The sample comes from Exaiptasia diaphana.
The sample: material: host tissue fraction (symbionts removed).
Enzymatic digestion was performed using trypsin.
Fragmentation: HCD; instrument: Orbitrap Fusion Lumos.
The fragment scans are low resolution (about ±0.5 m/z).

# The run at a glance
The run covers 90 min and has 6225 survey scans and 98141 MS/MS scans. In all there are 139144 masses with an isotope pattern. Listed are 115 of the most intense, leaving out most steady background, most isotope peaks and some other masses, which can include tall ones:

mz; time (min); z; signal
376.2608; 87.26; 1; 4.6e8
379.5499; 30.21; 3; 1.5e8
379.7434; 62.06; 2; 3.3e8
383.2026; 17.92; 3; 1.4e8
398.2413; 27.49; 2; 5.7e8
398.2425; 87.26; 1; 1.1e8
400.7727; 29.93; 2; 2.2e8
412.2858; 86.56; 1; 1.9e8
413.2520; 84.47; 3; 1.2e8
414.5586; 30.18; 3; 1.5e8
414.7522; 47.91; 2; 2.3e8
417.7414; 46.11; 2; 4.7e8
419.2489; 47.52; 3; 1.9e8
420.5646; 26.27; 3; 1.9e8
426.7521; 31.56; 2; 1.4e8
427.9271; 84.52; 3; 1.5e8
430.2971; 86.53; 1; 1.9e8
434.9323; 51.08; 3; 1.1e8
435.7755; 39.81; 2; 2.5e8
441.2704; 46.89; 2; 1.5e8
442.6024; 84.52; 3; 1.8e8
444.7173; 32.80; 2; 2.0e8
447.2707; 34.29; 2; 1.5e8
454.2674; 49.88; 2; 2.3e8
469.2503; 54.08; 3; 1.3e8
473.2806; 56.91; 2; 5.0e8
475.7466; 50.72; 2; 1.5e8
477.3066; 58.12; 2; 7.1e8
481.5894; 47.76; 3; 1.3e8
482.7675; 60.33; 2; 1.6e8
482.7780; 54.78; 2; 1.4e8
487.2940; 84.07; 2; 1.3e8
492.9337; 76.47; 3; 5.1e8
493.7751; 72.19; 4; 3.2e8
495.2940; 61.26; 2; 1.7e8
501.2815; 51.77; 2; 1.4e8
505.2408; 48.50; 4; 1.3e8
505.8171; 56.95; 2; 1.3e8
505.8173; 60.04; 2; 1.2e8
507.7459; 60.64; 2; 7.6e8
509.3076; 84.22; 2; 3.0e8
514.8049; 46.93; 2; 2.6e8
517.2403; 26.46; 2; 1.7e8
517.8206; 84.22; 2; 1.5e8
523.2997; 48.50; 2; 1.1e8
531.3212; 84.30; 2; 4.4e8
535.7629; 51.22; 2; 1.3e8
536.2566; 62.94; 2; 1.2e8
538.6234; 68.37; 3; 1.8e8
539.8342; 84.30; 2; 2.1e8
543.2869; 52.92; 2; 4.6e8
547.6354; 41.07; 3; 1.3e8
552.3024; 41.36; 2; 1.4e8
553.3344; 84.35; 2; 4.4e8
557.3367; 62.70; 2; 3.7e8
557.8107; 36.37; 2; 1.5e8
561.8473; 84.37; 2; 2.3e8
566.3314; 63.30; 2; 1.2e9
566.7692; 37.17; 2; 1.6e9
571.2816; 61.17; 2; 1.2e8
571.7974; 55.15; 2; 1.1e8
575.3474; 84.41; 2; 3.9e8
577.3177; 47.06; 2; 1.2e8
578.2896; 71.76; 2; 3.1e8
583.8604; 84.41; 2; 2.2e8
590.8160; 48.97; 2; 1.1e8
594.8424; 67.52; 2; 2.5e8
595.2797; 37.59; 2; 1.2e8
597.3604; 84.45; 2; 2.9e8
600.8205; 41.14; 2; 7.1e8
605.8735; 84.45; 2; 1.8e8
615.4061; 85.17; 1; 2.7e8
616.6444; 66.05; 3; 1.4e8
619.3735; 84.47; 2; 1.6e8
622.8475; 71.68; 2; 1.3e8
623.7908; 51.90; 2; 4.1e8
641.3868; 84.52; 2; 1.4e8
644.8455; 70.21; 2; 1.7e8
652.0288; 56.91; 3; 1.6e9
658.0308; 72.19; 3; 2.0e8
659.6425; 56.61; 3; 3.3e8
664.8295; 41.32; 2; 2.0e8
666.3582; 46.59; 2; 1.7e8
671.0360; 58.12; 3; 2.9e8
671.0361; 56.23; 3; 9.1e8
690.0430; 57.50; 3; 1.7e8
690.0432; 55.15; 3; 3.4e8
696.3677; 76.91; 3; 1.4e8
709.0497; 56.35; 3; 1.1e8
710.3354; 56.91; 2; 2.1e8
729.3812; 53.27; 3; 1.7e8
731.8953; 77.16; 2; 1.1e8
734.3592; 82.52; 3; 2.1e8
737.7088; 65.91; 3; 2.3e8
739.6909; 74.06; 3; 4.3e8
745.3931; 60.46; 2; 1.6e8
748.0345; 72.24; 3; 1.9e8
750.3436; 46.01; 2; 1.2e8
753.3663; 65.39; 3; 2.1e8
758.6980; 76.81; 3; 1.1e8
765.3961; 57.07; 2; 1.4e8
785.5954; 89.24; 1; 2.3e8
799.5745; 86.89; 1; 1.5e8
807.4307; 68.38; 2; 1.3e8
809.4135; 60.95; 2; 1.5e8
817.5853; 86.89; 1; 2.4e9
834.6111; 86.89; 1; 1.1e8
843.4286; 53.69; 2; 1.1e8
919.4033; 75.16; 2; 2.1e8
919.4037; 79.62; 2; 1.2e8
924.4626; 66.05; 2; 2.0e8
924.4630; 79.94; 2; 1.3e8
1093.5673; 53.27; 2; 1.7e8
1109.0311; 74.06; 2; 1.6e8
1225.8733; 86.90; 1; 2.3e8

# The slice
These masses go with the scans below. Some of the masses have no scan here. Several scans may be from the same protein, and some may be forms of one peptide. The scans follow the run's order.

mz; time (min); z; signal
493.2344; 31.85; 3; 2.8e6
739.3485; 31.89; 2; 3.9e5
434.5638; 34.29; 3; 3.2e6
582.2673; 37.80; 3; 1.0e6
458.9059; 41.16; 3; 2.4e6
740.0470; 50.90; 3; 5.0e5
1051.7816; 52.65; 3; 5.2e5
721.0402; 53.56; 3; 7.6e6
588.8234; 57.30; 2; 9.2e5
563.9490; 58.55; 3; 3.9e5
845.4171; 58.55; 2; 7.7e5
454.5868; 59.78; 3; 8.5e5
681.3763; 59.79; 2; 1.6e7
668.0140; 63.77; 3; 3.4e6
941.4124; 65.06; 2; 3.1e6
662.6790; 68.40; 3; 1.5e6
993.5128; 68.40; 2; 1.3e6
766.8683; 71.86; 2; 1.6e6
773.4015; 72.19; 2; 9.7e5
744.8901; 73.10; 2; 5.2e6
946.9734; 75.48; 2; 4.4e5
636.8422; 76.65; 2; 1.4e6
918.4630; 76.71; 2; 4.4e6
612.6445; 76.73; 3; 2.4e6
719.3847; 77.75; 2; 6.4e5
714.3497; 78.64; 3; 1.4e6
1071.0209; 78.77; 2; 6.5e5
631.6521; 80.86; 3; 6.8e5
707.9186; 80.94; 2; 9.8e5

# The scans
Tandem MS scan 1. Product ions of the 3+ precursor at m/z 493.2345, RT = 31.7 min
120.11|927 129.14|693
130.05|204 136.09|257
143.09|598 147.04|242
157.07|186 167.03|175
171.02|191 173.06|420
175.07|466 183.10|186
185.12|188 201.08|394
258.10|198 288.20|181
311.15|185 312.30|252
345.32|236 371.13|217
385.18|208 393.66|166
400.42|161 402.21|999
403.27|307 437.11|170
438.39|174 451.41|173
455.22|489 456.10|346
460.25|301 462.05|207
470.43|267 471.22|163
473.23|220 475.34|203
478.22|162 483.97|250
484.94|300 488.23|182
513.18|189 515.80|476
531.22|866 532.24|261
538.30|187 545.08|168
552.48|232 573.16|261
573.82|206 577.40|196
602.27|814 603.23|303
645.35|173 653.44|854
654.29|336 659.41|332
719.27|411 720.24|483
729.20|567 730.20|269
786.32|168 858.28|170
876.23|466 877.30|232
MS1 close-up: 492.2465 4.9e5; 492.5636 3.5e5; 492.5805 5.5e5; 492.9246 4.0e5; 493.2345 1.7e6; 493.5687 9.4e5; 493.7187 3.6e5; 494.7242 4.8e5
Annotation: 120.11 [Imm-F], 157.07 [y1-18], 173.06 [y3^2], 175.07 [y1], 288.20 [y2], 345.32 [y3], 385.18 [y4-17], 402.21 [y4], 403.27 [y4+i], 460.25 [b4], 513.18 [y5-18], 531.22 [y5], 532.24 [y5+i], 602.27 [y6], 603.23 [y6+i], 729.20 [b7], 730.20 [b7+i], 858.28 [b8-18], 876.23 [b8], 877.30 [b8+i]
Peptide call: KGNC(+57.02)PDGFAEGGIR
Reliability: confident
Protein: MACPF domain-containing protein (A0A913YTE4)

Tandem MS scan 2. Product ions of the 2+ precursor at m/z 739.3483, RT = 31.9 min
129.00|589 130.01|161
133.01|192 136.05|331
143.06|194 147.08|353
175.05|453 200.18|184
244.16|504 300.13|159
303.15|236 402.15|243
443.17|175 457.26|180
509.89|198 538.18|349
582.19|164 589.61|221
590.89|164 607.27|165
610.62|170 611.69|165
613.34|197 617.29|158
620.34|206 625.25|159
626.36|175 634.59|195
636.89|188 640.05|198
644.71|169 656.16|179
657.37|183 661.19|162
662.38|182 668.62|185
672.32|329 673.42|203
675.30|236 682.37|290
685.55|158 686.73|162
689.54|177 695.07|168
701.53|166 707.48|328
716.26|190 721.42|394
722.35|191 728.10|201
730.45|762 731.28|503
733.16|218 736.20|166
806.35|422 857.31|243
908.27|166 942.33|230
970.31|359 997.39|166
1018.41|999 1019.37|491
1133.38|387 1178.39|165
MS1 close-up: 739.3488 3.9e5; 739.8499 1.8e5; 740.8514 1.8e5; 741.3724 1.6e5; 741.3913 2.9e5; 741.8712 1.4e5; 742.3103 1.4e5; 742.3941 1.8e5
Annotation: 175.05 [y1], 300.13 [b3], 402.15 [y4], 443.17 [b4-17], 509.89 [y10^2], 672.32 [b6], 675.30 [y13^2], 730.45 [prec-18^2], 806.35 [y8], 1018.41 [y10], 1019.37 [y10+i], 1133.38 [b11], 1178.39 [y11]
Peptide call: KGNC(+57.02)PDGFAEGGIR
Reliability: confident
Protein: MACPF domain-containing protein (A0A913YTE4)

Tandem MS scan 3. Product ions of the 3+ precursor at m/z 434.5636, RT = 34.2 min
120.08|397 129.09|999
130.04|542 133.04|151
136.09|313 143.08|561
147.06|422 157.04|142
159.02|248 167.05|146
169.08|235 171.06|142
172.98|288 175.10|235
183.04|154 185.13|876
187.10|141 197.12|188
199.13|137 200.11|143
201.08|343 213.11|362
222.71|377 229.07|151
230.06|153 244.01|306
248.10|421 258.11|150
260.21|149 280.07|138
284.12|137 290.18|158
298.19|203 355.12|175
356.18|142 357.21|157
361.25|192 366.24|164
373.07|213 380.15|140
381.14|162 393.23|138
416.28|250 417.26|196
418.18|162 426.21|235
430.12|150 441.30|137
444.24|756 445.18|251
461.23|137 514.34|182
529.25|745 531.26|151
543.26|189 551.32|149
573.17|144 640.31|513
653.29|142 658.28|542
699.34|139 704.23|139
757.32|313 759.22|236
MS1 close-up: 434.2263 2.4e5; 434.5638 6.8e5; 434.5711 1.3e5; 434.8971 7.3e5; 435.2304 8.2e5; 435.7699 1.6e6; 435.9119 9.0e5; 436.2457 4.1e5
Annotation: 129.09 [y1-18], 147.06 [y1], 159.02 [Imm-W], 183.04 [b2-18], 201.08 [b2], 222.71 [b4^2 or y4^2], 248.10 [y2], 380.15 [b6^2], 426.21 [b4-18 or y4-18], 430.12 [b7^2 or y7^2], 444.24 [y4], 445.18 [y4+i], 543.26 [y5], 551.32 [y9^2], 573.17 [b5], 759.22 [b6]
Peptide call: AEDKEWVPVTK
Reliability: confident
Protein: Small ribosomal subunit protein uS5 (A0A913X5W6)

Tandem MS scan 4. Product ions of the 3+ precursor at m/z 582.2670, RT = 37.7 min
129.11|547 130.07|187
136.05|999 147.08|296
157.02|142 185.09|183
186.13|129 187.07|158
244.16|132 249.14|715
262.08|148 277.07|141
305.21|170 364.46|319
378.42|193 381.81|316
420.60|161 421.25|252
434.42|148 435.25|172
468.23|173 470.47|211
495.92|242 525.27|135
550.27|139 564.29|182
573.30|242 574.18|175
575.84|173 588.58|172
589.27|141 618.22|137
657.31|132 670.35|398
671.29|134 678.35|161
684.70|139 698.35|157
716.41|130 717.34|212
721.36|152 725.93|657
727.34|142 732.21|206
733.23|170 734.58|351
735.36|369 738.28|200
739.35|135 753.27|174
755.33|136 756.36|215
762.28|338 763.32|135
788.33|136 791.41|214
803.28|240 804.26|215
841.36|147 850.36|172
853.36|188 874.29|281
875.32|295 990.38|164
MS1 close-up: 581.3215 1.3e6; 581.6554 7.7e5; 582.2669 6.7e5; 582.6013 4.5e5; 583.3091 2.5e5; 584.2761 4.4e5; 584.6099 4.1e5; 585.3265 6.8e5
Annotation: 129.11 [y1-18], 136.05 [Imm-Y], 147.08 [y1], 249.14 [a2], 277.07 [b2], 305.21 [y3], 468.23 [y4], 495.92 [y9^2], 550.27 [y5-17], 670.35 [y12^2], 725.93 [y13-18^2], 734.58 [y13^2], 738.28 [y7], 755.33 [b6], 853.36 [y8], 990.38 [y9]
Peptide call: YIEYGEHDGNVYGTK
Reliability: confident
Protein: MAGUK p55 subfamily member 6-like (A0A913YR33)

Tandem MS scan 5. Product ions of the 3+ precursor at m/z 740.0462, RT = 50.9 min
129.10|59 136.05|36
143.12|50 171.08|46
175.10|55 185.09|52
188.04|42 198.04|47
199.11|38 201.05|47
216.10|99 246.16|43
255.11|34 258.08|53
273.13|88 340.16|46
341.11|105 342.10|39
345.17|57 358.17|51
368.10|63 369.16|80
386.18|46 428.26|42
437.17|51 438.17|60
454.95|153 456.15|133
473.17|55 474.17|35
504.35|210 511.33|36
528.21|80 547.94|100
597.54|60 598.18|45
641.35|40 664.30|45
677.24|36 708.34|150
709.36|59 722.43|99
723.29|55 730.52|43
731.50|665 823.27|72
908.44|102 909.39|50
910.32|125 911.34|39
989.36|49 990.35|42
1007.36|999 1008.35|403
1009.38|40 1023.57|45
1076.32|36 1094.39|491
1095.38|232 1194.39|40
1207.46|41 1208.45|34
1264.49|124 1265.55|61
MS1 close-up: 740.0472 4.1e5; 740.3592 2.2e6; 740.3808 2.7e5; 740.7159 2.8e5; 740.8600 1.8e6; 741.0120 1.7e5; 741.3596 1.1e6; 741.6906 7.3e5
Annotation: 175.10 [y1], 216.10 [y3^2], 454.95 [y8^2], 528.21 [y4], 641.35 [y5], 908.44 [y8], 909.39 [y8+i], 1023.57 [y9]
Peptide call: GNPDGQDIANGGVDPGLLPAK(+57.02)R
Reliability: possible
Protein: MACPF domain-containing protein (A0A913YTE4), if the peptide is right

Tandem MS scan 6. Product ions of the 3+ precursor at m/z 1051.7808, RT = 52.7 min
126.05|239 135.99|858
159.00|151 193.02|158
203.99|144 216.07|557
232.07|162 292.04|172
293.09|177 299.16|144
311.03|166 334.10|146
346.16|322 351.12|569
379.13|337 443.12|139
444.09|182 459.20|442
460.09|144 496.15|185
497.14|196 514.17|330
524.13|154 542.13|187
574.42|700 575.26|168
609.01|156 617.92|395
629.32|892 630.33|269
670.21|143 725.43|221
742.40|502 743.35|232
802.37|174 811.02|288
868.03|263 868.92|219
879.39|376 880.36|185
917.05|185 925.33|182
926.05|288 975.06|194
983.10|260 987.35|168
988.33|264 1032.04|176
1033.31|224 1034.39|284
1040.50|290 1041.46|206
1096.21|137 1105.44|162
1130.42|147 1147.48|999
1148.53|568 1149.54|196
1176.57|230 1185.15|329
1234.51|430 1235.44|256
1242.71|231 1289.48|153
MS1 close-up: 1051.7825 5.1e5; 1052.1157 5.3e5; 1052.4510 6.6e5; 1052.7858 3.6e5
Annotation: 135.99 [Imm-Y], 159.00 [b2], 216.07 [b3], 232.07 [y2], 346.16 [y3], 351.12 [a4], 379.13 [b4], 459.20 [y4], 460.09 [y4+i], 514.17 [a5], 524.13 [b5-18], 542.13 [b5], 574.42 [y11^2], 629.32 [y6], 630.33 [y6+i], 670.21 [b6], 725.43 [y14^2], 742.40 [y7], 743.35 [y7+i], 811.02 [y16^2], 868.03 [y17^2], 879.39 [y8], 880.36 [y8+i], 925.33 [y18^2], 983.10 [y19^2], 1040.50 [y20^2], 1105.44 [y21^2], 1147.48 [y11], 1148.53 [y11+i], 1185.15 [y22^2], 1234.51 [y12], 1235.44 [y12+i], 1242.71 [y23^2]
Peptide call: TGGYYQDC(+57.02)EDDDNGNSQSPGNHLGIINGR
Reliability: confident
Protein: MACPF domain-containing protein (A0A913YTE4)

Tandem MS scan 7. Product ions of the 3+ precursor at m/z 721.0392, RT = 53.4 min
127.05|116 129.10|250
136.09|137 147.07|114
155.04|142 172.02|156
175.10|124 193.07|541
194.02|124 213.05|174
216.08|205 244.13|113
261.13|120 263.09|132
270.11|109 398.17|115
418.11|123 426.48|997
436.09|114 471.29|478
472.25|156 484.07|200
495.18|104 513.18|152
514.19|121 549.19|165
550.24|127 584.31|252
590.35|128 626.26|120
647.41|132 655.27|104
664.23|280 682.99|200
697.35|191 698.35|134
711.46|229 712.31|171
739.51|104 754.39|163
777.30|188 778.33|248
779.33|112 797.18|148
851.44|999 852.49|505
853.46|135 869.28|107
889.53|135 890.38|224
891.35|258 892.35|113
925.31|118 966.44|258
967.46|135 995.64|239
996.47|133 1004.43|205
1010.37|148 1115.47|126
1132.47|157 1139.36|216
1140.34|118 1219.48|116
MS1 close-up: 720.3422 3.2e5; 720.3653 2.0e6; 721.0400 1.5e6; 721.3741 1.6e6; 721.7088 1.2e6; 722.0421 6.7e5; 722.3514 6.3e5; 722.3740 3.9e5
Annotation: 172.02 [b2], 175.10 [y1], 426.48 [y8^2], 471.29 [y4], 472.25 [y4+i], 549.19 [b12^2], 584.31 [y5], 590.35 [y12^2], 647.41 [y13^2], 664.23 [y20^3], 682.99 [y14^2], 697.35 [y6], 739.51 [y15^2], 754.39 [y7], 797.18 [b8 or y16^2], 851.44 [y8], 852.49 [y8+i], 889.53 [y18^2], 966.44 [y9], 967.46 [y9+i], 995.64 [y20^2]
Peptide call: GNPDGQDIANGGVDPGLLPAKR
Reliability: confident
Protein: MACPF domain-containing protein (A0A913YTE4)

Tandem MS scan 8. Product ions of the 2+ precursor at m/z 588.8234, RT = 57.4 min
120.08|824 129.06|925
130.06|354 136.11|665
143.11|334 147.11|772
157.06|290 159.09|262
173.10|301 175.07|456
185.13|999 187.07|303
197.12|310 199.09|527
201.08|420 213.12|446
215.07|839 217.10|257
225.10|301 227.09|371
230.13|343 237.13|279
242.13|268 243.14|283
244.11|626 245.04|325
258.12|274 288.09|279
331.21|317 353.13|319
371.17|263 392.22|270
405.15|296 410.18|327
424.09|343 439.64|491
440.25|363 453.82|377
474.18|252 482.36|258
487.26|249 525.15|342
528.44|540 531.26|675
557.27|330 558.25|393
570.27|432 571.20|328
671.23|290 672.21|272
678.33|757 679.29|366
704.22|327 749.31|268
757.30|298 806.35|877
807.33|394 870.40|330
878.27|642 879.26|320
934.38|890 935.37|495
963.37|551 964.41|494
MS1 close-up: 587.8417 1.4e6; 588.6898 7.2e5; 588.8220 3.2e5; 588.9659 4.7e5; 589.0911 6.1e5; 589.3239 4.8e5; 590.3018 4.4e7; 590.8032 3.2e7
Annotation: 120.08 [Imm-F], 157.06 [y1-18], 175.07 [y1], 215.07 [a2], 225.10 [b2-18], 243.14 [b2], 353.13 [b4-18], 371.17 [b4], 410.18 [b5-18], 474.18 [y4], 531.26 [y5], 678.33 [y6], 679.29 [y6+i], 749.31 [y7], 806.35 [y8], 807.33 [y8+i], 934.38 [y10], 935.37 [y10+i]
Peptide call: ELGAGAFGTVVR
Reliability: confident
Protein: receptor protein-tyrosine kinase (A0A913YIN7)

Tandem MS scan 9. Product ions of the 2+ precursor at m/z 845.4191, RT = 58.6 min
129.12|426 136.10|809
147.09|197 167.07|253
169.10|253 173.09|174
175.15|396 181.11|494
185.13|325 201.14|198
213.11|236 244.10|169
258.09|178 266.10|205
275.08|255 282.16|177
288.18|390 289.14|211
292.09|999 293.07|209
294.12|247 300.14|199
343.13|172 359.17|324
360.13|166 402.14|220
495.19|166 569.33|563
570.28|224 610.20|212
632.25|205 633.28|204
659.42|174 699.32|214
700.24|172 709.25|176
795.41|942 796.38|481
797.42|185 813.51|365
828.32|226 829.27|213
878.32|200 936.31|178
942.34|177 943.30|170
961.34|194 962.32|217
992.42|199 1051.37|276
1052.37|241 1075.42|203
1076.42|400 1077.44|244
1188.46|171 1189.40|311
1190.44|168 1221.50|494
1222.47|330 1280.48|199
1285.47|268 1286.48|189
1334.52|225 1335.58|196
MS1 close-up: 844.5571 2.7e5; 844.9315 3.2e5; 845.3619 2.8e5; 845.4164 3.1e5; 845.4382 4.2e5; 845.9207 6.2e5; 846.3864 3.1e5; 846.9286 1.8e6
Annotation: 175.15 [y1], 275.08 [b2-17], 288.18 [y2], 292.09 [b2], 359.17 [y3], 569.33 [y5], 570.28 [y5+i], 795.41 [y7], 796.38 [y7+i], 878.32 [b8-17], 942.34 [y8], 992.42 [b9], 1285.47 [y12], 1286.48 [y12+i]
Peptide call: YQIGGDNM(+15.99)PEPIAIR
Reliability: confident
Protein: MACPF domain-containing protein (A0A913YTE4)

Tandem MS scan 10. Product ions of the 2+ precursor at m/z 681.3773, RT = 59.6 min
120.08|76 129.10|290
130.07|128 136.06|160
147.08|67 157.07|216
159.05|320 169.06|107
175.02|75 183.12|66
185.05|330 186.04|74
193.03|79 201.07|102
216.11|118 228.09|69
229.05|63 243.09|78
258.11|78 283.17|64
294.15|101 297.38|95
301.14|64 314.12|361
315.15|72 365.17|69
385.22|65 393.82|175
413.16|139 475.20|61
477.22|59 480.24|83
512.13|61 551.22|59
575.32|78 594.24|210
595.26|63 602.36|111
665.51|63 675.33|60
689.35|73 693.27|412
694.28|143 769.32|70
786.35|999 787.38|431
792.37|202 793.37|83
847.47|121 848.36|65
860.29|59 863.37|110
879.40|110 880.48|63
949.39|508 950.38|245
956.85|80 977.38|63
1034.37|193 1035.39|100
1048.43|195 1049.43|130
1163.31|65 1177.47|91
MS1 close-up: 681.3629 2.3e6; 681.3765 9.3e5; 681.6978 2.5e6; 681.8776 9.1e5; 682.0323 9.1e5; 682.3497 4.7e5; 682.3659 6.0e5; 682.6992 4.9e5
Annotation: 136.06 [Imm-Y], 157.07 [a2 or y1-18], 175.02 [y1], 185.05 [b2], 314.12 [b3], 385.22 [a4], 393.82 [y7^2], 413.16 [b4], 475.20 [y8^2], 602.36 [y5], 689.35 [y6], 769.32 [y7-17], 786.35 [y7], 787.38 [y7+i], 949.39 [y8], 950.38 [y8+i], 1048.43 [y9], 1049.43 [y9+i], 1177.47 [y10]
Peptide call: ALEVYPSTLNVR
Reliability: probable
Protein: MACPF domain-containing protein (A0A913YTE4)

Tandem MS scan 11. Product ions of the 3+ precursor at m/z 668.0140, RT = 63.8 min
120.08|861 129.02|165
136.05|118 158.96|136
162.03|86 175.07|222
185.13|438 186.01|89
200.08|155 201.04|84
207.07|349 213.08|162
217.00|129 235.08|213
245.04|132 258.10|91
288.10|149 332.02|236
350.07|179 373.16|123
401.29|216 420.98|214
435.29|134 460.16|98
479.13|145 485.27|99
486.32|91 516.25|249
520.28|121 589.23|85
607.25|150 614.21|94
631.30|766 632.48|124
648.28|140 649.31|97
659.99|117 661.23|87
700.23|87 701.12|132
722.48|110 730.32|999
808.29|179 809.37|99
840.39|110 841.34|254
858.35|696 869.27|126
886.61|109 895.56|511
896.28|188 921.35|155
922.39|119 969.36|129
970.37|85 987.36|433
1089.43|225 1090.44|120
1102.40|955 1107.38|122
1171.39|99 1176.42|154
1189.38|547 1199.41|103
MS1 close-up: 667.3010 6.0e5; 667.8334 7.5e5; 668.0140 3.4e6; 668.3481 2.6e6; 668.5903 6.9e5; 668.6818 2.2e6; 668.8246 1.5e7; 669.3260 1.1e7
Annotation: 120.08 [Imm-F], 136.05 [Imm-Y], 175.07 [y1], 185.13 [a2], 213.08 [b2], 520.28 [y4], 648.28 [y5], 808.29 [y6], 809.37 [y6+i], 895.56 [y15^2], 921.35 [y7], 1089.43 [y9], 1090.44 [y9+i], 1176.42 [y10]
Peptide call: VLPSYHESPALC(+57.02)QVFVR
Reliability: confident
Protein: MAGUK p55 subfamily member 6-like (A0A913YR33)

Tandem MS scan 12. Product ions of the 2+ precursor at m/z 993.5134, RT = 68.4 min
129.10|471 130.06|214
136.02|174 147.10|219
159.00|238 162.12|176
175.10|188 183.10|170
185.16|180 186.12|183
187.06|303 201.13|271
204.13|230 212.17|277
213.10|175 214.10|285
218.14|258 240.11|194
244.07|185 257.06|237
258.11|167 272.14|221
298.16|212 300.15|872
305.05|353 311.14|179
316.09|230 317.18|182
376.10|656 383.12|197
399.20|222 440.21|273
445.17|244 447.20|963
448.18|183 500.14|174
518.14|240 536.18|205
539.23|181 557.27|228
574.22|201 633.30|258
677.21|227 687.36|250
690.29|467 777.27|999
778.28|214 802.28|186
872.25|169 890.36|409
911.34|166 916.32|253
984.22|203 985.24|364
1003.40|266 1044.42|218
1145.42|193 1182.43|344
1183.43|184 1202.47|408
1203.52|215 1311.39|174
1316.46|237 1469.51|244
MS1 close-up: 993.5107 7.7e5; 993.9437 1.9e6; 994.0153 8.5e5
Annotation: 129.10 [y1-18], 147.10 [y1], 159.00 [a2], 187.06 [b2], 201.13 [y2-17], 218.14 [y2], 272.14 [a3], 300.15 [b3], 317.18 [y3], 399.20 [b4], 445.17 [y4], 500.14 [b5], 539.23 [b6-18], 557.27 [b6], 574.22 [y5], 687.36 [y6], 802.28 [y7], 916.32 [y8], 1044.42 [y9], 1145.42 [y10], 1202.47 [y11], 1203.52 [y11+i], 1316.46 [y12]
Peptide call: DAIVTGLNGTQNDLEQVAK
Reliability: confident
Protein: W2 domain-containing protein (A0A913Y9E1)

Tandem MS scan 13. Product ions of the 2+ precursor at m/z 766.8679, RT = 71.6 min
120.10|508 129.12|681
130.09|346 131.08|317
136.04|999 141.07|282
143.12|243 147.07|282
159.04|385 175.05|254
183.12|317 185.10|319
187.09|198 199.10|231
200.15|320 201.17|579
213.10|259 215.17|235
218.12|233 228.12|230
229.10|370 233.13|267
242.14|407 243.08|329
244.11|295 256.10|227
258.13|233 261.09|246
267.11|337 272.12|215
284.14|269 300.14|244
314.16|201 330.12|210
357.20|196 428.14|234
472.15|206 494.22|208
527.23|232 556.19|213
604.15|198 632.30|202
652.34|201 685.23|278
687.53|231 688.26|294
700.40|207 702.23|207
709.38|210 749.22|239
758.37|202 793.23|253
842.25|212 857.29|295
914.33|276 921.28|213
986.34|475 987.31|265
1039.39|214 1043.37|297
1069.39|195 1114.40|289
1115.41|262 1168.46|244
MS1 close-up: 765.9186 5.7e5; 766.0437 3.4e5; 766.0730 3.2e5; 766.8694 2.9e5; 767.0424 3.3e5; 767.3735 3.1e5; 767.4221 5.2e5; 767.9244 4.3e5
Annotation: 120.10 [Imm-F], 136.04 [Imm-Y], 147.07 [y1], 159.04 [b1], 218.12 [y2], 228.12 [a2], 256.10 [b2], 494.22 [y4], 857.29 [y7], 986.34 [y8], 987.31 [y8+i], 1039.39 [b8], 1114.40 [y9]
Peptide call: (+57.02)-TPYQEFTDYLAK
Reliability: probable
Protein: Small ribosomal subunit protein uS5 (A0A913X5W6)

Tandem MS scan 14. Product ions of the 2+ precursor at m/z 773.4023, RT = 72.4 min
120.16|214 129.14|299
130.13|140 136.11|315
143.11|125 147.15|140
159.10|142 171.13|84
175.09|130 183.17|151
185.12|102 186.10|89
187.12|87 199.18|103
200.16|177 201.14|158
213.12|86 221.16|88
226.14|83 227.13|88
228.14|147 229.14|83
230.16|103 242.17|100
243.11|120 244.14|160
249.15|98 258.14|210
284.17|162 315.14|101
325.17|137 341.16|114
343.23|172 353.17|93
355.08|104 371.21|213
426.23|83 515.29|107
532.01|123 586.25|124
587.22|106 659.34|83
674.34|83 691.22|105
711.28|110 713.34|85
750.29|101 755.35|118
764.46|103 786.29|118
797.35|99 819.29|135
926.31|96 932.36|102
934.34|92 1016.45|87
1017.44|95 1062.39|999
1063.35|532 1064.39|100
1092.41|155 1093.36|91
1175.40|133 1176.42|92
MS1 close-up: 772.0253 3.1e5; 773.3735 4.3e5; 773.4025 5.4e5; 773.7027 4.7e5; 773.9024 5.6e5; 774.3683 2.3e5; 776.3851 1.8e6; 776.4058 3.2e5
Annotation: 120.16 [Imm-F], 175.09 [y1], 183.17 [b2-18], 230.16 [a3], 258.14 [b3], 343.23 [a4], 353.17 [b4-18], 371.21 [b4], 532.01 [y8^2], 750.29 [y5], 764.46 [prec-18^2], 1062.39 [y8], 1063.35 [y8+i]
Peptide call: EAGLIPSQIFEE(+57.02)R
Reliability: possible
Lower-ranked matches: EAGLIPSQIFE(+57.02)ER [unlikely]
Same sequence; the site is what is uncertain.
Protein: MAGUK p55 subfamily member 6-like (A0A913YR33), if the peptide is right

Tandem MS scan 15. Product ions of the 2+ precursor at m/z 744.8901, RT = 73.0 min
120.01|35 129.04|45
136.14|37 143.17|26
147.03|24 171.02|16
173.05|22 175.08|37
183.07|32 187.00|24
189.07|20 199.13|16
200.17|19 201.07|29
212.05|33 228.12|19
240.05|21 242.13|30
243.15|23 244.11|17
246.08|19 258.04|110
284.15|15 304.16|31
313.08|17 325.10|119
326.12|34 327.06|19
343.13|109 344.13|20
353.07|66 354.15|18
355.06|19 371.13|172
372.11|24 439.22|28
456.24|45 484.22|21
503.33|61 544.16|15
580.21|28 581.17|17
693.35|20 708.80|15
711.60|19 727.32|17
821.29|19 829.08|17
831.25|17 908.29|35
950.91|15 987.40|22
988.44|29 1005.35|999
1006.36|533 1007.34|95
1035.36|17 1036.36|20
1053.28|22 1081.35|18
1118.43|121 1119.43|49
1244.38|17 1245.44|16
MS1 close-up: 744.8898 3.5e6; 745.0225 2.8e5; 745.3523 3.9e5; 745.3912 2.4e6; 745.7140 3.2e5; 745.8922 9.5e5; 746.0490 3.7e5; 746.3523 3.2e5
Annotation: 120.01 [Imm-F], 173.05 [a2], 175.08 [y1], 183.07 [b2-18], 201.07 [b2], 240.05 [b3-18], 258.04 [b3], 304.16 [y2], 343.13 [a4], 353.07 [b4-18], 354.15 [b4-18+i], 371.13 [b4], 372.11 [b4+i], 456.24 [a5], 484.22 [b5], 503.33 [y8^2], 580.21 [y4], 693.35 [y5], 908.29 [y7], 987.40 [y8-18], 988.44 [y8-17], 1005.35 [y8], 1006.36 [y8+i], 1118.43 [y9], 1119.43 [y9+i]
Peptide call: EAGLIPSQIFEER
Reliability: confident
Protein: MAGUK p55 subfamily member 6-like (A0A913YR33)

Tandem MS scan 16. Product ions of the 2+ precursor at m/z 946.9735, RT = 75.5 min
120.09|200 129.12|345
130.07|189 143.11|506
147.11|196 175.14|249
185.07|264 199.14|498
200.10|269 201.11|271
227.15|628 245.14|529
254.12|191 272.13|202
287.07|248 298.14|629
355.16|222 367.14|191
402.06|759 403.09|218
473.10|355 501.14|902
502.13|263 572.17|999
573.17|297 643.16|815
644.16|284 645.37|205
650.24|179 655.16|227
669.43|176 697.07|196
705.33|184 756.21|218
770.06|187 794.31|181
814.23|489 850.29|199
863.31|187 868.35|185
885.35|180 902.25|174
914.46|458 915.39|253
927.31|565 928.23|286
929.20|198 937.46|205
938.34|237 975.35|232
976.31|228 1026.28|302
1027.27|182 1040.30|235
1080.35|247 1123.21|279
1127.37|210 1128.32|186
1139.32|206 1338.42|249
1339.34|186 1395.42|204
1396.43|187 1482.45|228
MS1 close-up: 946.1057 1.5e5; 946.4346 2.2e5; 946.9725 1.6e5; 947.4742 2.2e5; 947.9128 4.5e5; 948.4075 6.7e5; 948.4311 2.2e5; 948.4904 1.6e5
Annotation: 120.09 [Imm-F], 175.14 [y1], 199.14 [a2], 227.15 [b2], 298.14 [b3], 814.23 [y5], 927.31 [y6], 928.23 [y6+i], 1026.28 [y7], 1027.27 [y7+i], 1127.37 [y8], 1128.32 [y8+i], 1338.42 [y10], 1339.34 [y10+i], 1395.42 [y11], 1396.43 [y11+i], 1482.45 [y12]
Peptide call: IIALSGPNTVID(+57.02)FC(+57.02)C(+57.02)R
Reliability: likely
Protein: MACPF domain-containing protein (A0A913YTE4), if the peptide is right

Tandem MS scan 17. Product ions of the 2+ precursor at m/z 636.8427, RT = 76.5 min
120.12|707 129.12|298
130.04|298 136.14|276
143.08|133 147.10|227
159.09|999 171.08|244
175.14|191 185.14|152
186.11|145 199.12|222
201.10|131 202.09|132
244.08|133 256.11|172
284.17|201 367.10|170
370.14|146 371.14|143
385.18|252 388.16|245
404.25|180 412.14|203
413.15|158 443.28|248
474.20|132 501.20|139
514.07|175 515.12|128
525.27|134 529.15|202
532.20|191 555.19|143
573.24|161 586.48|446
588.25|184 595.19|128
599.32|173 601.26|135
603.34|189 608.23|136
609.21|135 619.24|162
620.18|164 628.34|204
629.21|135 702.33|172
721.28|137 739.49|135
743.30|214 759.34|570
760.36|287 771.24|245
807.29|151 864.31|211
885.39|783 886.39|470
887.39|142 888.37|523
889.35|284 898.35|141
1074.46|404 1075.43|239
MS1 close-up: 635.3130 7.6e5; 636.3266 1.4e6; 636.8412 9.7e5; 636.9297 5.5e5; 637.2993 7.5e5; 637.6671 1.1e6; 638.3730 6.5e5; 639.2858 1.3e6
Annotation: 120.12 [Imm-F], 159.09 [Imm-W], 171.08 [a2], 175.14 [y1], 199.12 [b2], 367.10 [b3-18 or y3-18], 385.18 [y3 or b3], 514.07 [b4], 532.20 [y4], 586.48 [y10^2], 702.33 [y6], 759.34 [y7], 760.36 [y7+i], 888.37 [y8 or b8], 1074.46 [y9], 1075.43 [y9+i]
Peptide call: TPWEGGLFPLR
Reliability: confident
Protein: UBC core domain-containing protein (A0A913X716)

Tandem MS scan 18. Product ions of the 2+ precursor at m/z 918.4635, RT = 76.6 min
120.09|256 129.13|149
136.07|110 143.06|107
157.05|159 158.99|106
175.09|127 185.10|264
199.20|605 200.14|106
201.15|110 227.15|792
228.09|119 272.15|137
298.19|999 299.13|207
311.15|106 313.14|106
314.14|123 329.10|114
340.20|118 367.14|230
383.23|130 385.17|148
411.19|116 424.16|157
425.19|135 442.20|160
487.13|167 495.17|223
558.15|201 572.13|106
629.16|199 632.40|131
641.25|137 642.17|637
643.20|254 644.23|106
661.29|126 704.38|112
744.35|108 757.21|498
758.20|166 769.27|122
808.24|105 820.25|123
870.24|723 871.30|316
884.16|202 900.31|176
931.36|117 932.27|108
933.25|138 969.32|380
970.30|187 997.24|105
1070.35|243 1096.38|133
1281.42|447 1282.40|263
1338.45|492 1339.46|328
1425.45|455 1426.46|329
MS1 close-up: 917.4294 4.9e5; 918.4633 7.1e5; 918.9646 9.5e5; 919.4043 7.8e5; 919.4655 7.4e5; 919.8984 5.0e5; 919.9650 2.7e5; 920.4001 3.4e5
Annotation: 120.09 [Imm-F], 157.05 [y1-18], 175.09 [y1], 199.20 [a2], 227.15 [b2], 298.19 [b3], 383.23 [a4], 411.19 [b4], 495.17 [y3], 641.25 [y10^2], 642.17 [y4], 643.20 [y4+i], 704.38 [y12-18^2], 757.21 [y5], 758.20 [y5+i], 870.24 [y6], 871.30 [y6+i], 969.32 [y7], 970.30 [y7+i], 1070.35 [y8], 1281.42 [y10], 1282.40 [y10+i], 1338.45 [y11], 1339.46 [y11+i], 1425.45 [y12], 1426.46 [y12+i]
Peptide call: IIALSGPNTVIDFC(+57.02)C(+57.02)R
Reliability: confident
Protein: MACPF domain-containing protein (A0A913YTE4)

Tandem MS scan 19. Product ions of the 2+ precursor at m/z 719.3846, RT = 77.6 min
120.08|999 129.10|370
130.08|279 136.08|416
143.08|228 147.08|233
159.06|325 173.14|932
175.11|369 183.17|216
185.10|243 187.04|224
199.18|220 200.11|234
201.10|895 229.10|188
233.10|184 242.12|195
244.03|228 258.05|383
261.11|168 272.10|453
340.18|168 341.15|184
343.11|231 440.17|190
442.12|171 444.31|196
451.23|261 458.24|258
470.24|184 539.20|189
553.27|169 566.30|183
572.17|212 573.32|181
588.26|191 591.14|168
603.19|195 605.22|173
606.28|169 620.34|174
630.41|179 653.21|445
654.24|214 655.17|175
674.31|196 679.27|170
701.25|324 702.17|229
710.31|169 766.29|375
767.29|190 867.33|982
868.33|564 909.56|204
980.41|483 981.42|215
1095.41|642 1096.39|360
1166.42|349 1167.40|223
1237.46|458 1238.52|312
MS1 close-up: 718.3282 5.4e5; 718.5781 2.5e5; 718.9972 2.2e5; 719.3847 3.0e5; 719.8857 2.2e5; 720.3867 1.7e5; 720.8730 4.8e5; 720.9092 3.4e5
Annotation: 136.08 [Imm-Y], 173.14 [a2], 175.11 [y1], 183.17 [b2-18], 201.10 [b2], 244.03 [a3], 272.10 [b3], 343.11 [b4], 440.17 [b5-18], 451.23 [y3], 458.24 [b5], 553.27 [b6-18], 566.30 [y4], 653.21 [y5], 710.31 [prec-18^2], 766.29 [y6], 867.33 [y7], 868.33 [y7+i], 980.41 [y8], 981.42 [y8+i], 1095.41 [y9], 1096.39 [y9+i], 1166.42 [y10], 1167.40 [y10+i], 1237.46 [y11], 1238.52 [y11+i]
Peptide call: SIAADITISDYLR
Reliability: confident
Protein: Band 7 domain-containing protein (A0A913X6S5)

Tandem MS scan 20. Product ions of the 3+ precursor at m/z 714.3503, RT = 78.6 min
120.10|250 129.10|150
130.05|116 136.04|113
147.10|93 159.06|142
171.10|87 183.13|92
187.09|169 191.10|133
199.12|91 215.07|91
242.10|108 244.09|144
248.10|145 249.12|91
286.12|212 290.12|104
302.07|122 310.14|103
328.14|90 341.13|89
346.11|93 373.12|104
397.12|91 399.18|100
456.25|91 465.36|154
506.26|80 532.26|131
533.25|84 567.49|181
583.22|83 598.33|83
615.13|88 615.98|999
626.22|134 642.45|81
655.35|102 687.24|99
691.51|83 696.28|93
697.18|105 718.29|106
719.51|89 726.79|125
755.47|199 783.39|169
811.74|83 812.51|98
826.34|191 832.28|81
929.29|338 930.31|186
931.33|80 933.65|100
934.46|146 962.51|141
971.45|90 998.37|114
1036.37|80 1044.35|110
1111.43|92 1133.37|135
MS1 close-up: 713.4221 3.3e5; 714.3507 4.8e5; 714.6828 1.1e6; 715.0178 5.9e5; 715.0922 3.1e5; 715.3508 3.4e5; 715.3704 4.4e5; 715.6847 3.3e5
Annotation: 129.10 [y1-18], 147.10 [y1], 159.06 [Imm-W], 187.09 [b2], 286.12 [b3], 328.14 [y3-18], 346.11 [y3], 399.18 [b4], 465.36 [y7^2], 532.26 [y4], 655.35 [b12^2], 718.29 [y5], 832.28 [y6], 929.29 [y7], 930.31 [y7+i], 962.51 [b16^2], 1044.35 [y8]
Peptide call: GEVLQVVDQEDPNWWQAK
Reliability: confident
Protein: MAGUK p55 subfamily member 6-like (A0A913YR33)

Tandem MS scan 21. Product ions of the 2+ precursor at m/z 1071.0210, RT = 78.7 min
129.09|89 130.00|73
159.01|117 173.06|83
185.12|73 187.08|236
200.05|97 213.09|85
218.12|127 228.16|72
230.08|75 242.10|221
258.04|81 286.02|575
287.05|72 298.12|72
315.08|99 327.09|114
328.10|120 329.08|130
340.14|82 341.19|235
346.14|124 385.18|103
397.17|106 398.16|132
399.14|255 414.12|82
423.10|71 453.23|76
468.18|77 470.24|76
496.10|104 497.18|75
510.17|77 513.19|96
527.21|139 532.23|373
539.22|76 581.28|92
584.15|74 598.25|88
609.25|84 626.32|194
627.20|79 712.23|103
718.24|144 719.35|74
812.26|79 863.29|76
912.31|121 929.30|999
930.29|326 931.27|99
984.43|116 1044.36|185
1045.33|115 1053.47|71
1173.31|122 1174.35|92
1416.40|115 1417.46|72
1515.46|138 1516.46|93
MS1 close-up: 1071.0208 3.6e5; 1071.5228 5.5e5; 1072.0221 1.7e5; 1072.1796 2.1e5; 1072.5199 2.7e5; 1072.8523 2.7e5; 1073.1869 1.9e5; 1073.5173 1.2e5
Same neutral mass as scan 20, at another charge and at about the same time. The peaks in common include that scan's b2, b3, b4, y3, y4, y5, y7 and y8.
Annotation: 129.09 [y1-18], 187.08 [b2], 200.05 [y2-18], 218.12 [y2], 258.04 [a3], 286.02 [b3], 328.10 [y3-18], 329.08 [y3-17], 346.14 [y3], 399.14 [b4], 510.17 [b5-17], 527.21 [b5], 532.23 [y4], 598.25 [a6], 609.25 [b6-17], 626.32 [b6], 627.20 [b6+i], 718.24 [y5], 719.35 [y5+i], 812.26 [a8], 912.31 [y7-17], 929.30 [y7], 930.29 [y7+i], 1044.36 [y8], 1045.33 [y8+i], 1173.31 [y9], 1174.35 [y9+i], 1416.40 [y11], 1417.46 [y11+i], 1515.46 [y12], 1516.46 [y12+i]
Peptide call: GEVLQVVDQEDPNWWQAK
Reliability: confident
Protein: MAGUK p55 subfamily member 6-like (A0A913YR33)

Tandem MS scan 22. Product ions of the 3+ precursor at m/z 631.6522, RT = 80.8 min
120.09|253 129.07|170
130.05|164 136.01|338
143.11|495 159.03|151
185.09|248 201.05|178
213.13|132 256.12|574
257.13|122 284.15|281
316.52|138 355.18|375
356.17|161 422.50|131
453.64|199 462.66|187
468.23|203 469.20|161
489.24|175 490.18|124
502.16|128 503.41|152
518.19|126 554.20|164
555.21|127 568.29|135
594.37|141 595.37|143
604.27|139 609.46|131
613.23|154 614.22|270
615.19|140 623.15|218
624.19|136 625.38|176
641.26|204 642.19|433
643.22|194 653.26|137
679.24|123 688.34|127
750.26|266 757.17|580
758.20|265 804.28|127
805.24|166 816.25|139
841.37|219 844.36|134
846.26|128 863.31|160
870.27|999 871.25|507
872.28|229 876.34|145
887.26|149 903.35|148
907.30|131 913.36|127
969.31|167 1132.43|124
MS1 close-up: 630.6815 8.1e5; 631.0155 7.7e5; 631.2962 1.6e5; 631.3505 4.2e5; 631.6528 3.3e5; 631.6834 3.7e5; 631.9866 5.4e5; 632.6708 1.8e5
Against scan 18, the neutral mass is about 57.02 Da heavier. Shared peaks include scan 18's y4, y5, y6, y7 and y10^2. Shifted by that mass: scan 18's b2 to 284.15, b3 to 355.18, b4 to 468.23.
Annotation: 120.09 [Imm-F], 143.11 [a1], 256.12 [a2], 284.15 [b2], 355.18 [b3], 462.66 [b9^2], 468.23 [b4], 503.41 [b10-18^2], 641.26 [y10^2], 642.19 [y4], 643.22 [y4+i], 757.17 [y5], 758.20 [y5+i], 805.24 [y14^2], 870.27 [y6], 871.25 [y6+i], 969.31 [y7]
Peptide call: (+57.02)-IIALSGPNTVIDFC(+57.02)C(+57.02)R
Reliability: likely
Protein: MACPF domain-containing protein (A0A913YTE4), if the peptide is right

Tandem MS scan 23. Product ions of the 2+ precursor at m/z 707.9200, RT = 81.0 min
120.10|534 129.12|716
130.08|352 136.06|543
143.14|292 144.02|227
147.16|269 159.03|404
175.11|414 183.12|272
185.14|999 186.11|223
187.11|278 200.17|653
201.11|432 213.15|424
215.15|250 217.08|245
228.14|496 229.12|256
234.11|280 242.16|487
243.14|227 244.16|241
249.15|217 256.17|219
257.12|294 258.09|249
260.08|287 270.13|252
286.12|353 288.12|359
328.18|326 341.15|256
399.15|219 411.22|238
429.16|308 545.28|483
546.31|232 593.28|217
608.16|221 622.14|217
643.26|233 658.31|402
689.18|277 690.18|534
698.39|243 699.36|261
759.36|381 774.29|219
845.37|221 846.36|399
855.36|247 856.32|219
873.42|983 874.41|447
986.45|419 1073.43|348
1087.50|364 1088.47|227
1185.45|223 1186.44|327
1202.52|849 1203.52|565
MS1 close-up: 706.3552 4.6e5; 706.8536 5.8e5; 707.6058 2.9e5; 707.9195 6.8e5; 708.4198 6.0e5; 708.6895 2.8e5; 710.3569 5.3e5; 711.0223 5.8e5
Annotation: 175.11 [y1], 185.14 [a2], 213.15 [b2], 270.13 [y2-18], 288.12 [y2], 328.18 [b3], 411.22 [b4-18], 429.16 [b4], 545.28 [y5], 546.31 [y5+i], 658.31 [y6], 759.36 [y7], 855.36 [y8-18], 873.42 [y8], 874.41 [y8+i], 986.45 [y9], 1087.50 [y10], 1088.47 [y10+i], 1202.52 [y11], 1203.52 [y11+i]
Peptide call: IVDTLNTLGSILR
Reliability: confident
Protein: Kinesin light chain (A0A913X5E2)

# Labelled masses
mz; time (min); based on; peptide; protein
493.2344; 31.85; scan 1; KGNC(+57.02)PDGFAEGGIR; MACPF domain-containing protein (A0A913YTE4)
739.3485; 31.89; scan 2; KGNC(+57.02)PDGFAEGGIR; MACPF domain-containing protein (A0A913YTE4)
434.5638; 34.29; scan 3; AEDKEWVPVTK; Small ribosomal subunit protein uS5 (A0A913X5W6)
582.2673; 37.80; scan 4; YIEYGEHDGNVYGTK; MAGUK p55 subfamily member 6-like (A0A913YR33)
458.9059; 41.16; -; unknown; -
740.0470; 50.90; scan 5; GNPDGQDIANGGVDPGLLPAK(+57.02)R (only a guess); MACPF domain-containing protein (A0A913YTE4), if the peptide is right
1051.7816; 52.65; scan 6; TGGYYQDC(+57.02)EDDDNGNSQSPGNHLGIINGR; MACPF domain-containing protein (A0A913YTE4)
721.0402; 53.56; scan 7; GNPDGQDIANGGVDPGLLPAKR; MACPF domain-containing protein (A0A913YTE4)
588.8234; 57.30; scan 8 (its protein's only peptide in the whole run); ELGAGAFGTVVR; receptor protein-tyrosine kinase (A0A913YIN7) (rests on one peptide)
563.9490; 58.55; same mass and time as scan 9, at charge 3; YQIGGDNM(+15.99)PEPIAIR; MACPF domain-containing protein (A0A913YTE4)
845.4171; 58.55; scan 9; YQIGGDNM(+15.99)PEPIAIR; MACPF domain-containing protein (A0A913YTE4)
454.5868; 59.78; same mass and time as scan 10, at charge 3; ALEVYPSTLNVR; MACPF domain-containing protein (A0A913YTE4)
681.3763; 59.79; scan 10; ALEVYPSTLNVR; MACPF domain-containing protein (A0A913YTE4)
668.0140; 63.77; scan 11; VLPSYHESPALC(+57.02)QVFVR; MAGUK p55 subfamily member 6-like (A0A913YR33)
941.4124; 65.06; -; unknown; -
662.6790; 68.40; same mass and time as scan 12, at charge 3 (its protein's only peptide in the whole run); DAIVTGLNGTQNDLEQVAK; W2 domain-containing protein (A0A913Y9E1) (rests on one peptide)
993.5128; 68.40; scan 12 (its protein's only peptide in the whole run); DAIVTGLNGTQNDLEQVAK; W2 domain-containing protein (A0A913Y9E1) (rests on one peptide)
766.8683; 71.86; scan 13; (+57.02)-TPYQEFTDYLAK; Small ribosomal subunit protein uS5 (A0A913X5W6)
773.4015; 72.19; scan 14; EAGLIPSQIFEE(+57.02)R (uncertain); MAGUK p55 subfamily member 6-like (A0A913YR33), if the peptide is right
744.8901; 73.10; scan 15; EAGLIPSQIFEER; MAGUK p55 subfamily member 6-like (A0A913YR33)
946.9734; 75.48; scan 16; IIALSGPNTVID(+57.02)FC(+57.02)C(+57.02)R (uncertain); MACPF domain-containing protein (A0A913YTE4), if the peptide is right
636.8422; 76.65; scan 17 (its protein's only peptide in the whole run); TPWEGGLFPLR; UBC core domain-containing protein (A0A913X716) (rests on one peptide)
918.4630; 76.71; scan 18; IIALSGPNTVIDFC(+57.02)C(+57.02)R; MACPF domain-containing protein (A0A913YTE4)
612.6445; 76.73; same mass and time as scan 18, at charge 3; IIALSGPNTVIDFC(+57.02)C(+57.02)R; MACPF domain-containing protein (A0A913YTE4)
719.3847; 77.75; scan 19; SIAADITISDYLR; Band 7 domain-containing protein (A0A913X6S5)
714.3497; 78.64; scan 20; GEVLQVVDQEDPNWWQAK; MAGUK p55 subfamily member 6-like (A0A913YR33)
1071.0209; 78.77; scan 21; GEVLQVVDQEDPNWWQAK; MAGUK p55 subfamily member 6-like (A0A913YR33)
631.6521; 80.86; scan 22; (+57.02)-IIALSGPNTVIDFC(+57.02)C(+57.02)R (uncertain); MACPF domain-containing protein (A0A913YTE4), if the peptide is right
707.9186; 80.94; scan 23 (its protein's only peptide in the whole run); IVDTLNTLGSILR; Kinesin light chain (A0A913X5E2) (rests on one peptide)

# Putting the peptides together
- Scans 1, 2, 6, 7, 9, 10 and 18: 6 peptides of MACPF domain-containing protein (A0A913YTE4). These scans cover residues 60-81, 296-310, 353-364, 423-451, 480-493 and 517-532 of its 613 residues. Scans 5, 16 and 22 may belong here too.
- Scans 3 and 13: 2 peptides of Small ribosomal subunit protein uS5 (A0A913X5W6). These scans cover residues 39-49 and 248-259 of its 273 residues.
- Scans 4, 11, 15, 20 and 21: 4 peptides of MAGUK p55 subfamily member 6-like (A0A913YR33). These scans cover residues 217-233, 258-275, 282-294 and 413-427 of its 549 residues. Scan 14 may belong here too.